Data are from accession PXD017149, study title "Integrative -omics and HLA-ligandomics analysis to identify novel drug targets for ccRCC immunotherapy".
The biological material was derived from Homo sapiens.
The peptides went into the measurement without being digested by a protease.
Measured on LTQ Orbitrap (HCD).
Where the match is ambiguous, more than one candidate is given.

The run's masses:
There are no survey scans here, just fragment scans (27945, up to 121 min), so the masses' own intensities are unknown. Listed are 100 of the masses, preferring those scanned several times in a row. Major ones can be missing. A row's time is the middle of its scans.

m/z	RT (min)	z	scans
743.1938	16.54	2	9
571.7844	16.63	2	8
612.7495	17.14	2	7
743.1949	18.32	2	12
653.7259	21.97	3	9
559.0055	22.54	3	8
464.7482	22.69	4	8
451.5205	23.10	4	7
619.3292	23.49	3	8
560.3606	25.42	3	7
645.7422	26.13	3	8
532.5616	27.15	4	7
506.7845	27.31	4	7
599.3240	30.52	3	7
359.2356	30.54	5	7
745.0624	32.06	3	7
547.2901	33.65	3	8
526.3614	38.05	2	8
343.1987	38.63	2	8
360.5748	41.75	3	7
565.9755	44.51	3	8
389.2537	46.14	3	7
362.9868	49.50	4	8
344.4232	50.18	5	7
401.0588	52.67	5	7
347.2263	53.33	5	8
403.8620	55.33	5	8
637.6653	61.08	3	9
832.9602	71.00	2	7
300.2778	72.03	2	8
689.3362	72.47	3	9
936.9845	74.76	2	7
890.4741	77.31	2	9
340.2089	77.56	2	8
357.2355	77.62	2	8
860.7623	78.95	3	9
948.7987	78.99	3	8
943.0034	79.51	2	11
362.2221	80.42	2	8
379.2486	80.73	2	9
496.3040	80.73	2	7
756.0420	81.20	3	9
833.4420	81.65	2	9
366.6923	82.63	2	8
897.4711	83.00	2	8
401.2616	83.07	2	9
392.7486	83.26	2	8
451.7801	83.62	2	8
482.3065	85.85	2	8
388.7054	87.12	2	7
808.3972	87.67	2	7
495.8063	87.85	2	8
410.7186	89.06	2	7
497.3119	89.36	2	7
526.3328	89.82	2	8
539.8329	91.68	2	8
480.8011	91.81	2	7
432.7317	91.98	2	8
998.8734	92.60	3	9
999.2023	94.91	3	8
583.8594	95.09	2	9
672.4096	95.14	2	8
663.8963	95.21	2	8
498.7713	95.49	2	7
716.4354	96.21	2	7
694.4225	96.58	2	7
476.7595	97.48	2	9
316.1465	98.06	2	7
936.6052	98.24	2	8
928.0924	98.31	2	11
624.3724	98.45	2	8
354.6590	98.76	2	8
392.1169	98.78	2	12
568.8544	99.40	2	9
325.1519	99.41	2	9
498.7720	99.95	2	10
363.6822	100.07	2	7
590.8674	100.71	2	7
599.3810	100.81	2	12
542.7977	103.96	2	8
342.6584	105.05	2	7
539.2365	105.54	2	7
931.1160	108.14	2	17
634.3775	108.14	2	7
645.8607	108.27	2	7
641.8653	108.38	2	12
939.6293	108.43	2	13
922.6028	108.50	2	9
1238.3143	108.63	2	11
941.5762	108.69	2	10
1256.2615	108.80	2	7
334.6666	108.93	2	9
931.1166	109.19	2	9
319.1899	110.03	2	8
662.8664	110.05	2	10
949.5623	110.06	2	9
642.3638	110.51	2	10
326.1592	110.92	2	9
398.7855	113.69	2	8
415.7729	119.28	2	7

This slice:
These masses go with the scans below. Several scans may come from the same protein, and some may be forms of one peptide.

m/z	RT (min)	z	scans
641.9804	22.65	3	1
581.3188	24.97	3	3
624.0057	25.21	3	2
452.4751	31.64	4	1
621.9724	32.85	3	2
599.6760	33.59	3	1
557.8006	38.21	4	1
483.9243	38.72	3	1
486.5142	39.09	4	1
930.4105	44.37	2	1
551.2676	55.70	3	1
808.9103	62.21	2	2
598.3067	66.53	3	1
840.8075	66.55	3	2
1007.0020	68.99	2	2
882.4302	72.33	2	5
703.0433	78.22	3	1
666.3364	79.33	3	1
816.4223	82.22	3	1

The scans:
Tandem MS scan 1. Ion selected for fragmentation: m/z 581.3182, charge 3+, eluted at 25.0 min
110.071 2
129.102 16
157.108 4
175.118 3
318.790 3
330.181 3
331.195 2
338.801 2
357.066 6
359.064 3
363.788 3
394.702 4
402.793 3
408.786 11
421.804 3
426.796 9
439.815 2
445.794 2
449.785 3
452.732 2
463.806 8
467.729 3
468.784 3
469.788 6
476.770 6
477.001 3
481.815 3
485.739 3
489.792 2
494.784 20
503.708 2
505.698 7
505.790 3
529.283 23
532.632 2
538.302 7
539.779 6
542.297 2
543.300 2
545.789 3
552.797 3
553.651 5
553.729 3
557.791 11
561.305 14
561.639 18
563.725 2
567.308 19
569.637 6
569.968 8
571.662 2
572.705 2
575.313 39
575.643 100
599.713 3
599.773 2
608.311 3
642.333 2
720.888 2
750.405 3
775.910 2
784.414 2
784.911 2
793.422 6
Candidate: EKLRRAAEEAERQR
Certainty: 0.90
Lower-ranked matches: nothing close
From: Hepatocyte growth factor-regulated tyrosine kinase substrate (HGS, O14964)
Annotation: y1-H2O at 157.108 | y1 at 175.118 | y5^2 at 330.181 | y6^2 at 394.702 | y8-H2O^2 at 485.739 | y13^3 at 538.302 | b9^2 at 542.297 | parent-H2O^3 at 575.313 | parent-NH3^3 at 575.643 | y10^2 at 608.311 | b11^2 at 642.333 | b13^2 at 784.414 | b13^2 M+1 at 784.911

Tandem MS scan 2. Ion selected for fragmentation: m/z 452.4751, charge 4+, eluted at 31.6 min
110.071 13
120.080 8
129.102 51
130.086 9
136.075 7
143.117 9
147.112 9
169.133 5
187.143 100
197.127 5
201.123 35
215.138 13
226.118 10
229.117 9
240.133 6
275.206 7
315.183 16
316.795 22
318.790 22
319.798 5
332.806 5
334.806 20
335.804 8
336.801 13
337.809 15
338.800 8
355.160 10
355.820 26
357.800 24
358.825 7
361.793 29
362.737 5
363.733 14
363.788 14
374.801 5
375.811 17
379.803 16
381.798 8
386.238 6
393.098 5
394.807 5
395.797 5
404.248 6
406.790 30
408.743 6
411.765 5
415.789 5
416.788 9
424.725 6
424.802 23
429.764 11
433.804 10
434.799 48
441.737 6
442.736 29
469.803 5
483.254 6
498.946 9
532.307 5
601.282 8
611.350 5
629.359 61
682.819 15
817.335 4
Candidate: TLDIKEDM[Oxidation]SEPQEKK
Certainty: 0.99
Lower-ranked matches: nothing close
From: SPARC-like protein 1 (SPARCL1, Q14515)
Annotation: y1-H2O at 129.102 | y1-NH3 at 130.086 | y1 at 147.112 | a2 at 187.143 | b2-H2O at 197.127 | b2 at 215.138 | y2 at 275.206 | y5^2 at 315.183 | internal EPQ at 355.160 | y3-H2O at 386.238 | y3 at 404.248 | internal PQEK at 483.254 | y4 at 532.307 | y5-H2O at 611.350 | y5 at 629.359 | y11^2 at 682.819

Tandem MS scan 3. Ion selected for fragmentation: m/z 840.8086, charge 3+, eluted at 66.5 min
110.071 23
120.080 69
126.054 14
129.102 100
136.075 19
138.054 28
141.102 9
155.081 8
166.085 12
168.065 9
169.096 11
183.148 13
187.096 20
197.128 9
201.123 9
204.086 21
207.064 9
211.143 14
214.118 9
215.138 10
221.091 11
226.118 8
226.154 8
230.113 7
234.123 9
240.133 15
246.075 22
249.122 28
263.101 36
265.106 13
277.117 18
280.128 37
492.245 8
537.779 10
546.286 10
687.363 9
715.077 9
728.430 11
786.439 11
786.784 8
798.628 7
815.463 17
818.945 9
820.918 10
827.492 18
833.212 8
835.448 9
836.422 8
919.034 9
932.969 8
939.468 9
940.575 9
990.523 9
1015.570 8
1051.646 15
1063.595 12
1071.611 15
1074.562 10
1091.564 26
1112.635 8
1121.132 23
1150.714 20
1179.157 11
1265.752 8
Candidate: FEKSKEQLTPLIKKAGTELVNF
Certainty: 0.90
Lower-ranked matches: nothing close
From: Apolipoprotein A-II (APOA2, P02652)
Annotation: Imm-F at 120.080 | y1 at 166.085 | internal AGT at 230.113 | a2 at 249.122 | y2-NH3 at 263.101 | b2 at 277.117 | y2 at 280.128 | b4 at 492.245 | b9-NH3^2 at 537.779 | b9^2 at 546.286 | b14-NH3^2 at 827.492 | b8 at 990.523 | b19^2 at 1071.611 | b9-NH3 at 1074.562 | b9 at 1091.564 | b20-NH3^2 at 1112.635 | b20^2 at 1121.132

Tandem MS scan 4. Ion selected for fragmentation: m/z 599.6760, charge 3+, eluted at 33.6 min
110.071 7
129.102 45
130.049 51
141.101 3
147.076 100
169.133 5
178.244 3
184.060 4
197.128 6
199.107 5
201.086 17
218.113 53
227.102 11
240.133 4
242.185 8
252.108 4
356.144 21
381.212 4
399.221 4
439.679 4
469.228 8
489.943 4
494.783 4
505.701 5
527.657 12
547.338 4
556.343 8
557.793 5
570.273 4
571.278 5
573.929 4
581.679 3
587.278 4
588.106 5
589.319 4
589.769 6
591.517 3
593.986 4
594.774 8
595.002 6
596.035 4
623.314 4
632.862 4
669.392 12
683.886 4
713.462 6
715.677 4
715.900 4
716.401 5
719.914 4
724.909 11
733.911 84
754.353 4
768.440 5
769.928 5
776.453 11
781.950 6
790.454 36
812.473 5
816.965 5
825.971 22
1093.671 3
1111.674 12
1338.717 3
Candidate: LKKQSKPVTTPEEIAQ
Certainty: 0.90
Lower-ranked matches: nothing close
From: 60 kDa heat shock protein, mitochondrial (HSPD1, P10809)
Annotation: y1-NH3 at 130.049 | y1 at 147.076 | internal PV-CO at 169.133 | internal PV at 197.128 | internal TP at 199.107 | y2-NH3 at 201.086 | y2 at 218.113 | internal PE at 227.102 | b2 at 242.185 | internal PEE at 356.144 | internal PVTT at 399.221 | internal PEEI at 469.228 | b10-H2O^2 at 547.338 | b10^2 at 556.343 | b12^2 at 669.392 | b6 at 713.462 | b13-H2O^2 at 724.909 | b13^2 at 733.911 | b14^2 at 790.454 | b15-H2O^2 at 816.965 | b15^2 at 825.971 | b10-H2O at 1093.671 | b10 at 1111.674

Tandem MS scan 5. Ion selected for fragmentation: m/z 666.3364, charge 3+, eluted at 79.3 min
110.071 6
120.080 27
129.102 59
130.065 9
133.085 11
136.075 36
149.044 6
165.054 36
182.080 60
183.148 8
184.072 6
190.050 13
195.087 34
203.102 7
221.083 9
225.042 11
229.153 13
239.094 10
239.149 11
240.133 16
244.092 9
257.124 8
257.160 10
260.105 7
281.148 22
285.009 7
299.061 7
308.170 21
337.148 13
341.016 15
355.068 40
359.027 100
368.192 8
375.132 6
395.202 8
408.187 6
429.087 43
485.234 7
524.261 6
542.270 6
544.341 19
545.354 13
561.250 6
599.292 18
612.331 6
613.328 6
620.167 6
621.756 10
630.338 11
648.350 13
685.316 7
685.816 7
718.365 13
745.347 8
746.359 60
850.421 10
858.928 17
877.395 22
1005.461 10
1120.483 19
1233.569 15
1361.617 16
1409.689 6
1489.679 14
Candidate: GHLSFGFMQDLQQKVVY
Certainty: 0.99
Lower-ranked matches: nothing close
From: Macrosialin (CD68, P34810)
Annotation: Imm-H at 110.071 | Imm-F at 120.080 | Imm-Y at 136.075 | y1 at 182.080 | b2 at 195.087 | internal QD at 244.092 | internal QQ at 257.124 | internal QK at 257.160 | internal MQ at 260.105 | y2 at 281.148 | b3 at 308.170 | internal MQD at 375.132 | b4 at 395.202 | internal QDLQ at 485.234 | b5-H2O at 524.261 | b5 at 542.270 | b6 at 599.292 | a7 at 718.365 | b13^2 at 745.347 | b7 at 746.359 | b15-NH3^2 at 850.421 | b15^2 at 858.928 | b8 at 877.395 | b9 at 1005.461 | b10 at 1120.483 | b11 at 1233.569 | b12 at 1361.617 | b13 at 1489.679

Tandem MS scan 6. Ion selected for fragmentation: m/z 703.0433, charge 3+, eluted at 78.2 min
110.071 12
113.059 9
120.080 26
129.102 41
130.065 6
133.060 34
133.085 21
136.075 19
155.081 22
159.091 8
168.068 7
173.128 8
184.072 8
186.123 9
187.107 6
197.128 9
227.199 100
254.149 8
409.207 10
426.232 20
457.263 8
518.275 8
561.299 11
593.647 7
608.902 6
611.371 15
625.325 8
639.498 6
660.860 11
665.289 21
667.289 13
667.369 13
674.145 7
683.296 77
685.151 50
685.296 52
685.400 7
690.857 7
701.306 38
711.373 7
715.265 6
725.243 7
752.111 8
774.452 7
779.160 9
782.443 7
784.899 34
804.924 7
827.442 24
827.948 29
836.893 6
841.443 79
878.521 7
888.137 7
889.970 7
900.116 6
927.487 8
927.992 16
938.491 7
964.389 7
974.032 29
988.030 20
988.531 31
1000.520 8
Candidate: PGVPAYRFVRFDYIPPVN
Certainty: 0.90
Lower-ranked matches: nothing close
From: Thrombospondin-2 (THBS2, P35442)
Annotation: Imm-F at 120.080 | y1 at 133.060 | Imm-Y at 136.075 | b2 at 155.081 | b3 at 254.149 | y4-NH3 at 409.207 | y4 at 426.232 | b13^2 at 784.899 | b14^2 at 841.443 | b15^2 at 889.970 | y15^2 at 927.487 | y15^2 M+1 at 927.992 | b16^2 at 938.491 | b17^2 at 988.030 | b17^2 M+1 at 988.531

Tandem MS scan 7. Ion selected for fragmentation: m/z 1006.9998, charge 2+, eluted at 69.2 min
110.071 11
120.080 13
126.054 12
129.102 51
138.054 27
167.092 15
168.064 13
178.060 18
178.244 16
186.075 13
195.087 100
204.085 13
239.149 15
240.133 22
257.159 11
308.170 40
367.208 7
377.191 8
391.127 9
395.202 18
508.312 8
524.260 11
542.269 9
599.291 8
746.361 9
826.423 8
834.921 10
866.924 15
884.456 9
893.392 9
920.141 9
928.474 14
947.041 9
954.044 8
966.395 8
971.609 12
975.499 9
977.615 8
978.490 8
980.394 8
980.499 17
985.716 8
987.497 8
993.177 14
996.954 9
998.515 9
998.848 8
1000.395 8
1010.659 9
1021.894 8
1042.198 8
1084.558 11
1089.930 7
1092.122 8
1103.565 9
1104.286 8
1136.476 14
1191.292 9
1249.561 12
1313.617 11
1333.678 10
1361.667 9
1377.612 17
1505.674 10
Compared with scan 5, this peptide measures about 16.00 Da heavier. Shared peaks include that scan's b2, b3, b4, b5, b6 and b7. Shifted by that mass: that scan's b8 to 893.392, b10 to 1136.476, b11 to 1249.561, b12 to 1377.612, b13 to 1505.674.
Candidate: GHLSFGFM[Oxidation]QDLQQKVVY
Certainty: 0.99
Lower-ranked matches: nothing close
From: Macrosialin (CD68, P34810)
Annotation: Imm-H at 110.071 | Imm-F at 120.080 | a2 at 167.092 | b2 at 195.087 | internal QK at 257.159 | b3 at 308.170 | a4 at 367.208 | b4-H2O at 377.191 | internal M[Oxidation]QD at 391.127 | b4 at 395.202 | y4 at 508.312 | b5-H2O at 524.260 | b5 at 542.269 | b6 at 599.291 | b7 at 746.361 | b15^2 at 866.924 | b8 at 893.392 | y16^2 at 978.490 | y9-NH3 at 1103.565 | b10 at 1136.476 | b11 at 1249.561 | b12-CH4SO at 1313.617 | b12 at 1377.612 | b13 at 1505.674

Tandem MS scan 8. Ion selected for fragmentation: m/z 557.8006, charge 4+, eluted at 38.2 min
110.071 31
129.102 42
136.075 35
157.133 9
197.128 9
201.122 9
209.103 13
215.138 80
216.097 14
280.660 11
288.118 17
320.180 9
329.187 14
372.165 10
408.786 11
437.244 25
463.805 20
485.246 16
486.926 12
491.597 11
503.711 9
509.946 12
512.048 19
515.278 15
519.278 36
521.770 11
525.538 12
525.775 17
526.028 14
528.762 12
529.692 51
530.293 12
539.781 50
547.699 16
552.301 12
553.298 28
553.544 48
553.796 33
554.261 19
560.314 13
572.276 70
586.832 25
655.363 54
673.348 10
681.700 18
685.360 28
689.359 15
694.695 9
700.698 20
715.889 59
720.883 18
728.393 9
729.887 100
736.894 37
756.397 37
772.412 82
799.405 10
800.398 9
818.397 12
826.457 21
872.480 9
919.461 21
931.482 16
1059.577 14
Candidate: ERAQSIAYHLKIEEQREK
Certainty: 0.99
Lower-ranked matches: nothing close
From: SPARC-like protein 1 (SPARCL1, Q14515)
Annotation: Imm-H at 110.071 | y1-H2O at 129.102 | Imm-Y at 136.075 | internal SI at 201.122 | internal QS at 216.097 | y4^2 at 280.660 | internal AYH at 372.165 | y10^3 at 437.244 | b4 at 485.246 | y11^3 at 491.597 | y12^3 at 515.278 | y17^4 at 525.538 | b9^2 at 528.762 | y8^2 at 530.293 | parent-H2O^4 at 553.298 | parent-NH3^4 at 553.544 | parent-NH3^4 M+1 at 553.796 | b5-H2O at 554.261 | y4 at 560.314 | b5 at 572.276 | y9^2 at 586.832 | y10^2 at 655.363 | b6 at 685.360 | y5 at 689.359 | b17^3 at 694.695 | y11^2 at 736.894 | b7 at 756.397 | y12^2 at 772.412 | y6 at 818.397 | b8 at 919.461 | y7 at 931.482 | y8 at 1059.577

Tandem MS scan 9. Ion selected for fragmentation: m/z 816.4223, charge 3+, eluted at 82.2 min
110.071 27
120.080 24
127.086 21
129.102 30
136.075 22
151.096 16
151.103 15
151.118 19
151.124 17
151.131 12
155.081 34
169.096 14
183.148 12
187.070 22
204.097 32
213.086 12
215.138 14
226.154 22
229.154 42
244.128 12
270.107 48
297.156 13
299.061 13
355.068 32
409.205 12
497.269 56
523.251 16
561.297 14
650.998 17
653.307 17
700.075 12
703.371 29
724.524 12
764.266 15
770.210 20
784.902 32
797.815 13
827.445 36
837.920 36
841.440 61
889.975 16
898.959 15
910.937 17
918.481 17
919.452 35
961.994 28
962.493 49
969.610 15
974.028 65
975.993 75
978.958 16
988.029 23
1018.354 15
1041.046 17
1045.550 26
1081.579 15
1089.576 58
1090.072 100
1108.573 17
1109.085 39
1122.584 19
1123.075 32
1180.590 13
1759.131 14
Candidate: GPDPGVPAYRFVRFDYIPPVNA
Certainty: 0.90
Lower-ranked matches: nothing close
From: Thrombospondin-2 (THBS2, P35442)
Annotation: Imm-F at 120.080 | a2 at 127.086 | Imm-Y at 136.075 | b2 at 155.081 | y2-NH3 at 187.070 | y2 at 204.097 | b3 at 270.107 | y5 at 497.269 | b6 at 523.251 | b15^2 at 837.920 | b16-NH3^2 at 910.937 | b16^2 at 919.452 | b17^2 at 975.993 | y18^2 at 1041.046 | y19^2 at 1089.576 | y19^2 M+1 at 1090.072 | b20^2 at 1122.584

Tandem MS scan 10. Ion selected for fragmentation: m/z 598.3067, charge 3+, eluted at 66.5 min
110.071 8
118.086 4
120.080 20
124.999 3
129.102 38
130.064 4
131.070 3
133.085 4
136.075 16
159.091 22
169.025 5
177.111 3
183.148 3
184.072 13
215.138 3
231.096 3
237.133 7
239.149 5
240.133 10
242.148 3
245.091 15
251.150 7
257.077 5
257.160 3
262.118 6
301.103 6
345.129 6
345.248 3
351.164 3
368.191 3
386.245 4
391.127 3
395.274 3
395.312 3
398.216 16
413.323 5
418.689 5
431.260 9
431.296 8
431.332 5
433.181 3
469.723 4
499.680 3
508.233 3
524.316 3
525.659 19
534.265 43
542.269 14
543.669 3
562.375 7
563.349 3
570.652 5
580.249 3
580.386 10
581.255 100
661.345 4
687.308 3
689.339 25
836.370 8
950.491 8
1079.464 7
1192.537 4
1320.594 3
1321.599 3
Candidate: HLSFGFM[Oxidation]QDLQQKVV
Certainty: 0.99
Lower-ranked matches: nothing close
From: Macrosialin (CD68, P34810)
Annotation: Imm-H at 110.071 | y1 at 118.086 | Imm-F at 120.080 | b2 at 251.150 | y3 at 345.248 | b7^2 at 418.689 | b5 at 542.269 | a6 at 661.345 | b6 at 689.339 | b7 at 836.370 | b9 at 1079.464 | b10 at 1192.537 | b11 at 1320.594 | b11 M+1 at 1321.599

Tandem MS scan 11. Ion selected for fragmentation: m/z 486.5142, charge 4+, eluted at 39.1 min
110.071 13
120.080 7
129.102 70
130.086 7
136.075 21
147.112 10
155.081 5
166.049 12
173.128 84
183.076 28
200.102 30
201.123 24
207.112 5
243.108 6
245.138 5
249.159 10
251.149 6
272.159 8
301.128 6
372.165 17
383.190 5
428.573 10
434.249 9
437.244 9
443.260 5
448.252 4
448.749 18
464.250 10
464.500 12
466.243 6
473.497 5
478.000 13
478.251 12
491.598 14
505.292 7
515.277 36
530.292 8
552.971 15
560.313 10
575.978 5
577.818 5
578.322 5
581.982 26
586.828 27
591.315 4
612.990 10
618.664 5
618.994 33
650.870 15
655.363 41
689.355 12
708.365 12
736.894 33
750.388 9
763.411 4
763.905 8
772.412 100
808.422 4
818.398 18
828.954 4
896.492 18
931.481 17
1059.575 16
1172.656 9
Against scan 8, this peptide measures about 285.15 Da lighter. The peaks in common include that scan's y8^2, y9^2, y10^2, y10^3, y11^2, y11^3, y12^2 and y12^3. Shifted by that mass: that scan's b4 to 200.102 (b2 here).
Candidate: AQSIAYHLKIEEQREK
Certainty: 0.99
Lower-ranked matches: nothing close
From: SPARC-like protein 1 (SPARCL1, Q14515)
Annotation: Imm-H at 110.071 | y1-H2O at 129.102 | y1-NH3 at 130.086 | Imm-Y at 136.075 | y1 at 147.112 | internal SI-CO at 173.128 | b2-NH3 at 183.076 | b2 at 200.102 | internal SI at 201.123 | internal HL at 251.149 | internal SIA at 272.159 | internal YH at 301.128 | internal AYH at 372.165 | b4-NH3 at 383.190 | y10^3 at 437.244 | y7^2 at 466.243 | y11^3 at 491.598 | y12^3 at 515.277 | y8^2 at 530.292 | y13^3 at 552.971 | y4 at 560.313 | y9-NH3^2 at 578.322 | y14^3 at 581.982 | y9^2 at 586.828 | y10^2 at 655.363 | y5 at 689.355 | y11^2 at 736.894 | y12-H2O^2 at 763.411 | y12-NH3^2 at 763.905 | y12^2 at 772.412 | y6 at 818.398 | y13^2 at 828.954 | y7 at 931.481 | y8 at 1059.575 | y9 at 1172.656

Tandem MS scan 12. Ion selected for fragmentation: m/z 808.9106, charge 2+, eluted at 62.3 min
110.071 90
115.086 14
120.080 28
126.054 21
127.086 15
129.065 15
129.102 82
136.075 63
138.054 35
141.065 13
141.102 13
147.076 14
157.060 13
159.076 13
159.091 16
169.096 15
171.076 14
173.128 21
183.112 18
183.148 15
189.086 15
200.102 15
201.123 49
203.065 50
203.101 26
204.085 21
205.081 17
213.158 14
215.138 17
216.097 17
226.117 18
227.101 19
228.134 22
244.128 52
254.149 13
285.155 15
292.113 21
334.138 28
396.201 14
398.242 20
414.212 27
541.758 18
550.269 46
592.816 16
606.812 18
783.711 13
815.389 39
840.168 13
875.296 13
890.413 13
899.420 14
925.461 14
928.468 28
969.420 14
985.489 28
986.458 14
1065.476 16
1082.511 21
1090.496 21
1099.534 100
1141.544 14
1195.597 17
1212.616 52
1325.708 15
Candidate: ISANGDKEIGNIISDA
Certainty: 0.99
Lower-ranked matches: nothing close
From: 60 kDa heat shock protein, mitochondrial (HSPD1, P10809)
Annotation: a2 at 173.128 | b2-H2O at 183.112 | b2 at 201.123 | y2 at 205.081 | b3-H2O at 254.149 | internal IGN at 285.155 | y3 at 292.113 | b11-NH3^2 at 541.758 | b11^2 at 550.269 | b12^2 at 606.812 | b8 at 815.389 | b9 at 928.468 | b10 at 985.489 | b11-NH3 at 1082.511 | b11 at 1099.534 | b12-NH3 at 1195.597 | b12 at 1212.616 | b13 at 1325.708

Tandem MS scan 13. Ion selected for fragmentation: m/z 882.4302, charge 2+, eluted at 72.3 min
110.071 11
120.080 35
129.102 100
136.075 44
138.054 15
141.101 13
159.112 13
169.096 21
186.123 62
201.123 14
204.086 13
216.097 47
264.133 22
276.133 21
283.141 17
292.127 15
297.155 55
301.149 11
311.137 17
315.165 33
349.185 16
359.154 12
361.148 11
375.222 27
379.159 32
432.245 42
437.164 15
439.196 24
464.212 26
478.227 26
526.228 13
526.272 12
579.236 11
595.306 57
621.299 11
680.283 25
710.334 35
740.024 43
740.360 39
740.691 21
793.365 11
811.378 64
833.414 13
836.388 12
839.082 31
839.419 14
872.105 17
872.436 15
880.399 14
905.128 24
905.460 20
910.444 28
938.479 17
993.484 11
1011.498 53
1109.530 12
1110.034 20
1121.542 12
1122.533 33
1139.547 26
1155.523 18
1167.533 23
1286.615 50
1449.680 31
Candidate: VSQYFQTVTDYGKDL
Certainty: 0.99
Lower-ranked matches: nothing close
From: Apolipoprotein A-II (APOA2, P02652)
Annotation: Imm-F at 120.080 | Imm-Y at 136.075 | a2 at 159.112 | b2-H2O at 169.096 | internal GK at 186.123 | internal TV at 201.123 | internal SQ at 216.097 | internal QY-CO at 264.133 | internal FQ at 276.133 | internal YF-CO at 283.141 | internal QY at 292.127 | b3-H2O at 297.155 | internal GKD at 301.149 | internal YF at 311.137 | b3 at 315.165 | internal YGK at 349.185 | internal SQY-H2O at 361.148 | y3 at 375.222 | internal SQY at 379.159 | y4 at 432.245 | internal TDYG at 437.164 | internal QYF at 439.196 | internal DYGK at 464.212 | b4 at 478.227 | internal SQYF at 526.228 | y5 at 595.306 | y6 at 710.334 | y7-H2O at 793.365 | y7 at 811.378 | b7-H2O at 836.388 | y8 at 910.444 | y9-H2O at 993.484 | y9 at 1011.498 | y10-H2O at 1121.542 | y10-NH3 at 1122.533 | y10 at 1139.547 | y11 at 1286.615 | y12 at 1449.680

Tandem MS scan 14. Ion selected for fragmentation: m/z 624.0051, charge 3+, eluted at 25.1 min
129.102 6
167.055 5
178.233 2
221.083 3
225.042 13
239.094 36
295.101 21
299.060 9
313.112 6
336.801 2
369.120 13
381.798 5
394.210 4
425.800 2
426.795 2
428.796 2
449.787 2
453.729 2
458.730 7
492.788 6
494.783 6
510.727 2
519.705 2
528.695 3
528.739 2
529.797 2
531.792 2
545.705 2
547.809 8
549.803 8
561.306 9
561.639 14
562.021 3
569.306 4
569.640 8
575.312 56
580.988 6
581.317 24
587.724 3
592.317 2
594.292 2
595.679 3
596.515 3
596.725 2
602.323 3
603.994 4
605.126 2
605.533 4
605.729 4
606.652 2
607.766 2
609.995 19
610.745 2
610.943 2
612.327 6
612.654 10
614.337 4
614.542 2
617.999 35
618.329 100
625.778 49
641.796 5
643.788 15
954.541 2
Compared with scan 1, this peptide measures about 128.06 Da heavier. Shifted by that mass, divided by the ion's charge: scan 1's y5^2 to 394.210 (y6^2 here), y6^2 to 458.730 (y7^2 here), y13^3 to 580.988 (y14^3 here).
Candidate: EKLRRAAEEAERQRQ
Certainty: 0.60
Lower-ranked matches: other [0.40]
From: Hepatocyte growth factor-regulated tyrosine kinase substrate (HGS, O14964), if the peptide is right
Annotation: y6^2 at 394.210 | y7^2 at 458.730 | b10-NH3^2 at 569.306 | y14^3 at 580.988 | y10^2 at 594.292 | parent-H2O^3 at 617.999 | parent-NH3^3 at 618.329 | b8 at 954.541

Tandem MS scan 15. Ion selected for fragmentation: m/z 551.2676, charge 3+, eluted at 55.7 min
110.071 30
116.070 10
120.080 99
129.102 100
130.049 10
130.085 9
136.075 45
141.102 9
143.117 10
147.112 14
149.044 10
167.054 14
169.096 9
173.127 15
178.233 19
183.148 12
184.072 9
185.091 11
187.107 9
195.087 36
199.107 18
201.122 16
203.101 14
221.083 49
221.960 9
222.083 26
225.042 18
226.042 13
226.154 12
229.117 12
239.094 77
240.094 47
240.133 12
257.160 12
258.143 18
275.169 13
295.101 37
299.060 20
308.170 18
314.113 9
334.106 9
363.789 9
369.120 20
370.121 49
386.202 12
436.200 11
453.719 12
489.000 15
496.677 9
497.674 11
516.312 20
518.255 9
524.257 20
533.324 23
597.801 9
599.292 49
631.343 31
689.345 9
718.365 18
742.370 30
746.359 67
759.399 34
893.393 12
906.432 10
Compared with scan 7, this peptide measures about 361.20 Da lighter. Recurring here: that scan's b2, b3, b6, b7 and b8. Shifted by that mass: that scan's y4 to 147.112 (y1 here).
Candidate: GHLSFGFM[Oxidation]QDLQQK
Certainty: 0.99
Lower-ranked matches: nothing close
From: Macrosialin (CD68, P34810)
Annotation: Imm-H at 110.071 | Imm-F at 120.080 | y1-H2O at 129.102 | y1-NH3 at 130.085 | y1 at 147.112 | b2 at 195.087 | y2-H2O at 257.160 | y2-NH3 at 258.143 | y2 at 275.169 | b3 at 308.170 | y3-NH3 at 386.202 | y7^2 at 453.719 | y4 at 516.312 | b5-H2O at 524.257 | b6 at 599.292 | y5 at 631.343 | a7 at 718.365 | y6-NH3 at 742.370 | b7 at 746.359 | y6 at 759.399 | b8 at 893.393 | y7 at 906.432

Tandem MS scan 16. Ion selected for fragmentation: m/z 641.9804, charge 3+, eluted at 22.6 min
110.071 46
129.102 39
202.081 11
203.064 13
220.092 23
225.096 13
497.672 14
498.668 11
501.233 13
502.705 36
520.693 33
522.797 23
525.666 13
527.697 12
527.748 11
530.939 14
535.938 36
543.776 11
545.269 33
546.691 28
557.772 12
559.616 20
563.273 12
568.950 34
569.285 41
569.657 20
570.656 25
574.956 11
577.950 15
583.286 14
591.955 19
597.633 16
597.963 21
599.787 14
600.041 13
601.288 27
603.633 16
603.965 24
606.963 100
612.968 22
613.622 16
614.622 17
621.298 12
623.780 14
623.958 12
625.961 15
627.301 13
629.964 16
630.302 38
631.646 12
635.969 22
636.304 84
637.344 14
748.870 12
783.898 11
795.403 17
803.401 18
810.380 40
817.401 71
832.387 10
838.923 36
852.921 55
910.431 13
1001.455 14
Candidate: DNQERKTELPREHANS
Certainty: 0.90
Lower-ranked matches: nothing close
From: SPARC-like protein 1 (SPARCL1, Q14515)
Annotation: Imm-H at 110.071 | a2 at 202.081 | y2-NH3 at 203.064 | y2 at 220.092 | b8^2 at 501.233 | b9^2 at 557.772 | y15^3 at 603.633 | y15^3 M+1 at 603.965 | parent-H2O^3 at 635.969 | parent-NH3^3 at 636.304 | b12^2 at 748.870 | y13^2 at 783.898 | y7 at 810.380 | b13^2 at 817.401 | y14-H2O^2 at 838.923 | b14^2 at 852.921 | b8 at 1001.455

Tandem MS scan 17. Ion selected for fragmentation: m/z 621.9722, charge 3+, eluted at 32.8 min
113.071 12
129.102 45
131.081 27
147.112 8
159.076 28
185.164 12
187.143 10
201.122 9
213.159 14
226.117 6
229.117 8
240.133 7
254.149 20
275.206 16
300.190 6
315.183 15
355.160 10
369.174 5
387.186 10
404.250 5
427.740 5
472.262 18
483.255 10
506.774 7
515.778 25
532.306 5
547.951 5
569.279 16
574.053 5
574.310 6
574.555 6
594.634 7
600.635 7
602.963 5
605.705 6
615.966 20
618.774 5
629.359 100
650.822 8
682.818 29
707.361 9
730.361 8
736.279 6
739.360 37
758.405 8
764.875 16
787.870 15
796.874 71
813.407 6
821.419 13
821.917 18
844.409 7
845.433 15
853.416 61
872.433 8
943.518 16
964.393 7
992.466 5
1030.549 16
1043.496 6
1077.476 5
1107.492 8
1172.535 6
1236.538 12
Relative to scan 2, the neutral mass is about 57.02 Da heavier. The peaks in common include scan 2's y1, y2, y3, y4, y5, y5^2 and y11^2.
Candidate: GTLDIKEDM[Oxidation]SEPQEKK
Certainty: 0.99
Lower-ranked matches: nothing close
From: SPARC-like protein 1 (SPARCL1, Q14515)
Annotation: y1-H2O at 129.102 | a2 at 131.081 | y1 at 147.112 | b2 at 159.076 | internal LD-CO at 201.122 | internal PQ at 226.117 | internal LD at 229.117 | b3-H2O at 254.149 | y2 at 275.206 | y5^2 at 315.183 | internal EPQ at 355.160 | b4-H2O at 369.174 | b4 at 387.186 | y3 at 404.250 | internal PQEK at 483.255 | y4 at 532.306 | y14^3 at 569.279 | parent-CH4SO^3 at 600.635 | y15^3 at 602.963 | parent-H2O^3 at 615.966 | y10^2 at 618.774 | y5 at 629.359 | y11-CH4SO^2 at 650.822 | y11^2 at 682.818 | y12-CH4SO^2 at 707.361 | y12-H2O^2 at 730.361 | y12^2 at 739.360 | y6 at 758.405 | y13-CH4SO^2 at 764.875 | y13-H2O^2 at 787.870 | y13^2 at 796.874 | y14-CH4SO^2 at 821.419 | y14-CH4SO^2 M+1 at 821.917 | y14-H2O^2 at 844.409 | y7 at 845.433 | y14^2 at 853.416 | b8 at 872.433 | y8 at 992.466 | y9-CH4SO at 1043.496 | y9 at 1107.492 | y10-CH4SO at 1172.535 | y10 at 1236.538

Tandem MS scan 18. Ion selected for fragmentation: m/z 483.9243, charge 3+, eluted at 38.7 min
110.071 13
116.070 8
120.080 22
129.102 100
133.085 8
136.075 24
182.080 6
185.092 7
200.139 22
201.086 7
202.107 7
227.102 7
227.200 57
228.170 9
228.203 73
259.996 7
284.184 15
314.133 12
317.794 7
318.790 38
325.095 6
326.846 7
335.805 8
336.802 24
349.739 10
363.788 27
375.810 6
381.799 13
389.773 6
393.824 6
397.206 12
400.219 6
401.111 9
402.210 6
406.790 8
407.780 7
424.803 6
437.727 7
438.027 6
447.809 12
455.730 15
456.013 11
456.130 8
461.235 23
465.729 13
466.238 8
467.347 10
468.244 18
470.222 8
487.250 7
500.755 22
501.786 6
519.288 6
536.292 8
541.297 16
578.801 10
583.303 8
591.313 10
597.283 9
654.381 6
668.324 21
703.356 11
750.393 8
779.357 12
Candidate: VKSPELQAEAKSY
Certainty: 0.90
Lower-ranked matches: nothing close
From: Apolipoprotein A-II (APOA2, P02652)
Annotation: Imm-Y at 136.075 | y1 at 182.080 | b2 at 228.170 | y3 at 397.206 | y4 at 468.244 | b5 at 541.297 | y5 at 597.283 | b6 at 654.381 | y6 at 668.324 | y7-NH3 at 779.357

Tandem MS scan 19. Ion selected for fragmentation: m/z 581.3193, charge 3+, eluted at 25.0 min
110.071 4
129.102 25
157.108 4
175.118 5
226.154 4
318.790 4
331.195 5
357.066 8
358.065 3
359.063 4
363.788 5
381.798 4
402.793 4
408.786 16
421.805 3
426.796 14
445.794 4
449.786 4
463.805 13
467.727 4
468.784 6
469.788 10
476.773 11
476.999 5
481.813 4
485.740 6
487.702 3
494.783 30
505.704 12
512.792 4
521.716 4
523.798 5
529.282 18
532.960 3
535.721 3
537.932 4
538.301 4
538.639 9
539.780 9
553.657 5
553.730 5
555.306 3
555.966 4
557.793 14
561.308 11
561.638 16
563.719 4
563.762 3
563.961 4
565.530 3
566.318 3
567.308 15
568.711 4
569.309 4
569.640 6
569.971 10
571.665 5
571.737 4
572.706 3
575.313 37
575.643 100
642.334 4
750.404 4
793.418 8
The same precursor as scan 1 and at about the same time. Shared peaks include that scan's b11^2, y1 and y13^3.
Candidate: EKLRRAAEEAERQR
Certainty: 0.60
Lower-ranked matches: other [0.40]
From: Hepatocyte growth factor-regulated tyrosine kinase substrate (HGS, O14964), if the peptide is right
Annotation: y1-H2O at 157.108 | y1 at 175.118 | y8-H2O^2 at 485.740 | y13^3 at 538.301 | b10-NH3^2 at 569.309 | parent-H2O^3 at 575.313 | parent-NH3^3 at 575.643 | b11^2 at 642.334

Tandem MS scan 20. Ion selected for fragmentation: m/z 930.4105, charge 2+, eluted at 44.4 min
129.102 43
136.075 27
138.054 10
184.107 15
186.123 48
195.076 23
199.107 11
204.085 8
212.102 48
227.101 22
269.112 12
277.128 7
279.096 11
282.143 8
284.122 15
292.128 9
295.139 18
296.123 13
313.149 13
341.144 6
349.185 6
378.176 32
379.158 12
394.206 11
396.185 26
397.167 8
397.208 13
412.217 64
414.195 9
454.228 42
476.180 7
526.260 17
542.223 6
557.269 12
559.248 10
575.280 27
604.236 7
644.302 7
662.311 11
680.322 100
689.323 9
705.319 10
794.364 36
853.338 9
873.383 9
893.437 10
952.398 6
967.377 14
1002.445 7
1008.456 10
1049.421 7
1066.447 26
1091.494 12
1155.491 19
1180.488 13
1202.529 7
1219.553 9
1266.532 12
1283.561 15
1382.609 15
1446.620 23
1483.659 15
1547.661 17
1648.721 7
Candidate: NPTTYQM[Oxidation]DVNPEGKYS
Certainty: 0.99
Lower-ranked matches: nothing close
From: Epidermal growth factor receptor (EGFR, P00533)
Annotation: Imm-Y at 136.075 | a2 at 184.107 | internal GK at 186.123 | b2-NH3 at 195.076 | internal PT at 199.107 | b2 at 212.102 | internal PE at 227.101 | y2 at 269.112 | internal PEG at 284.122 | internal YQ at 292.128 | b3-H2O at 295.139 | b3-NH3 at 296.123 | b3 at 313.149 | internal NPE at 341.144 | internal GKY at 349.185 | b4-H2O at 396.185 | b4-NH3 at 397.167 | y3 at 397.208 | internal PEGK at 412.217 | b4 at 414.195 | y4 at 454.228 | internal M[Oxidation]DVN at 476.180 | b5-H2O at 559.248 | internal PEGKY at 575.280 | y6-H2O at 662.311 | y6 at 680.322 | b6 at 705.319 | y7 at 794.364 | y15^2 at 873.383 | y8 at 893.437 | b8 at 967.377 | b9-CH4SO at 1002.445 | y9 at 1008.456 | b9-NH3 at 1049.421 | b9 at 1066.447 | y10-CH4SO at 1091.494 | y10 at 1155.491 | b10 at 1180.488 | y11-CH4SO at 1219.553 | y11-NH3 at 1266.532 | y11 at 1283.561 | y12-CH4SO at 1382.609 | y12 at 1446.620 | y13-CH4SO at 1483.659 | y13 at 1547.661 | y14 at 1648.721

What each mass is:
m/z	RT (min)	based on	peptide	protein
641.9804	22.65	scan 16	DNQERKTELPREHANS	SPARCL1
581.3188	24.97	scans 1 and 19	EKLRRAAEEAERQR	HGS
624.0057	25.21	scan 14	EKLRRAAEEAERQRQ (uncertain)	HGS, if the peptide is right
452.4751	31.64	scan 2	TLDIKEDM[Oxidation]SEPQEKK	SPARCL1
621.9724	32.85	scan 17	GTLDIKEDM[Oxidation]SEPQEKK	SPARCL1
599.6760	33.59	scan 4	LKKQSKPVTTPEEIAQ	HSPD1
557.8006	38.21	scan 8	ERAQSIAYHLKIEEQREK	SPARCL1
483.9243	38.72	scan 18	VKSPELQAEAKSY	APOA2
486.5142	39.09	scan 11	AQSIAYHLKIEEQREK	SPARCL1
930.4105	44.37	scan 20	NPTTYQM[Oxidation]DVNPEGKYS	EGFR
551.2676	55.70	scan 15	GHLSFGFM[Oxidation]QDLQQK	CD68
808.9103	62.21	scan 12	ISANGDKEIGNIISDA	HSPD1
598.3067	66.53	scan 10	HLSFGFM[Oxidation]QDLQQKVV	CD68
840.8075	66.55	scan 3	FEKSKEQLTPLIKKAGTELVNF	APOA2
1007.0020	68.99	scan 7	GHLSFGFM[Oxidation]QDLQQKVVY	CD68
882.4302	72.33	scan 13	VSQYFQTVTDYGKDL	APOA2
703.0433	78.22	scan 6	PGVPAYRFVRFDYIPPVN	THBS2
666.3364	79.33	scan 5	GHLSFGFMQDLQQKVVY	CD68
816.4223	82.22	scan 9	GPDPGVPAYRFVRFDYIPPVNA	THBS2

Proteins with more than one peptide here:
- Scans 2, 8, 11, 16 and 17: 5 peptides of SPARC-like protein 1 (SPARCL1, Q14515). These scans cover residues 118-133, 216-231 and 372-389 of its 664 residues.
- Scans 3, 13 and 18: 3 peptides of Apolipoprotein A-II (APOA2, P02652). These scans cover residues 34-48 and 52-86 of its 100 residues.
- Scans 4 and 12: 2 peptides of 60 kDa heat shock protein, mitochondrial (HSPD1, P10809). These scans cover residues 155-170 and 174-189 of its 573 residues.
- Scans 5, 7, 10 and 15: 3 peptides of Macrosialin (CD68, P34810). These scans cover residues 221-237 of its 354 residues.
- Scans 6 and 9: 2 peptides of Thrombospondin-2 (THBS2, P35442). These scans cover residues 47-68 of its 1172 residues.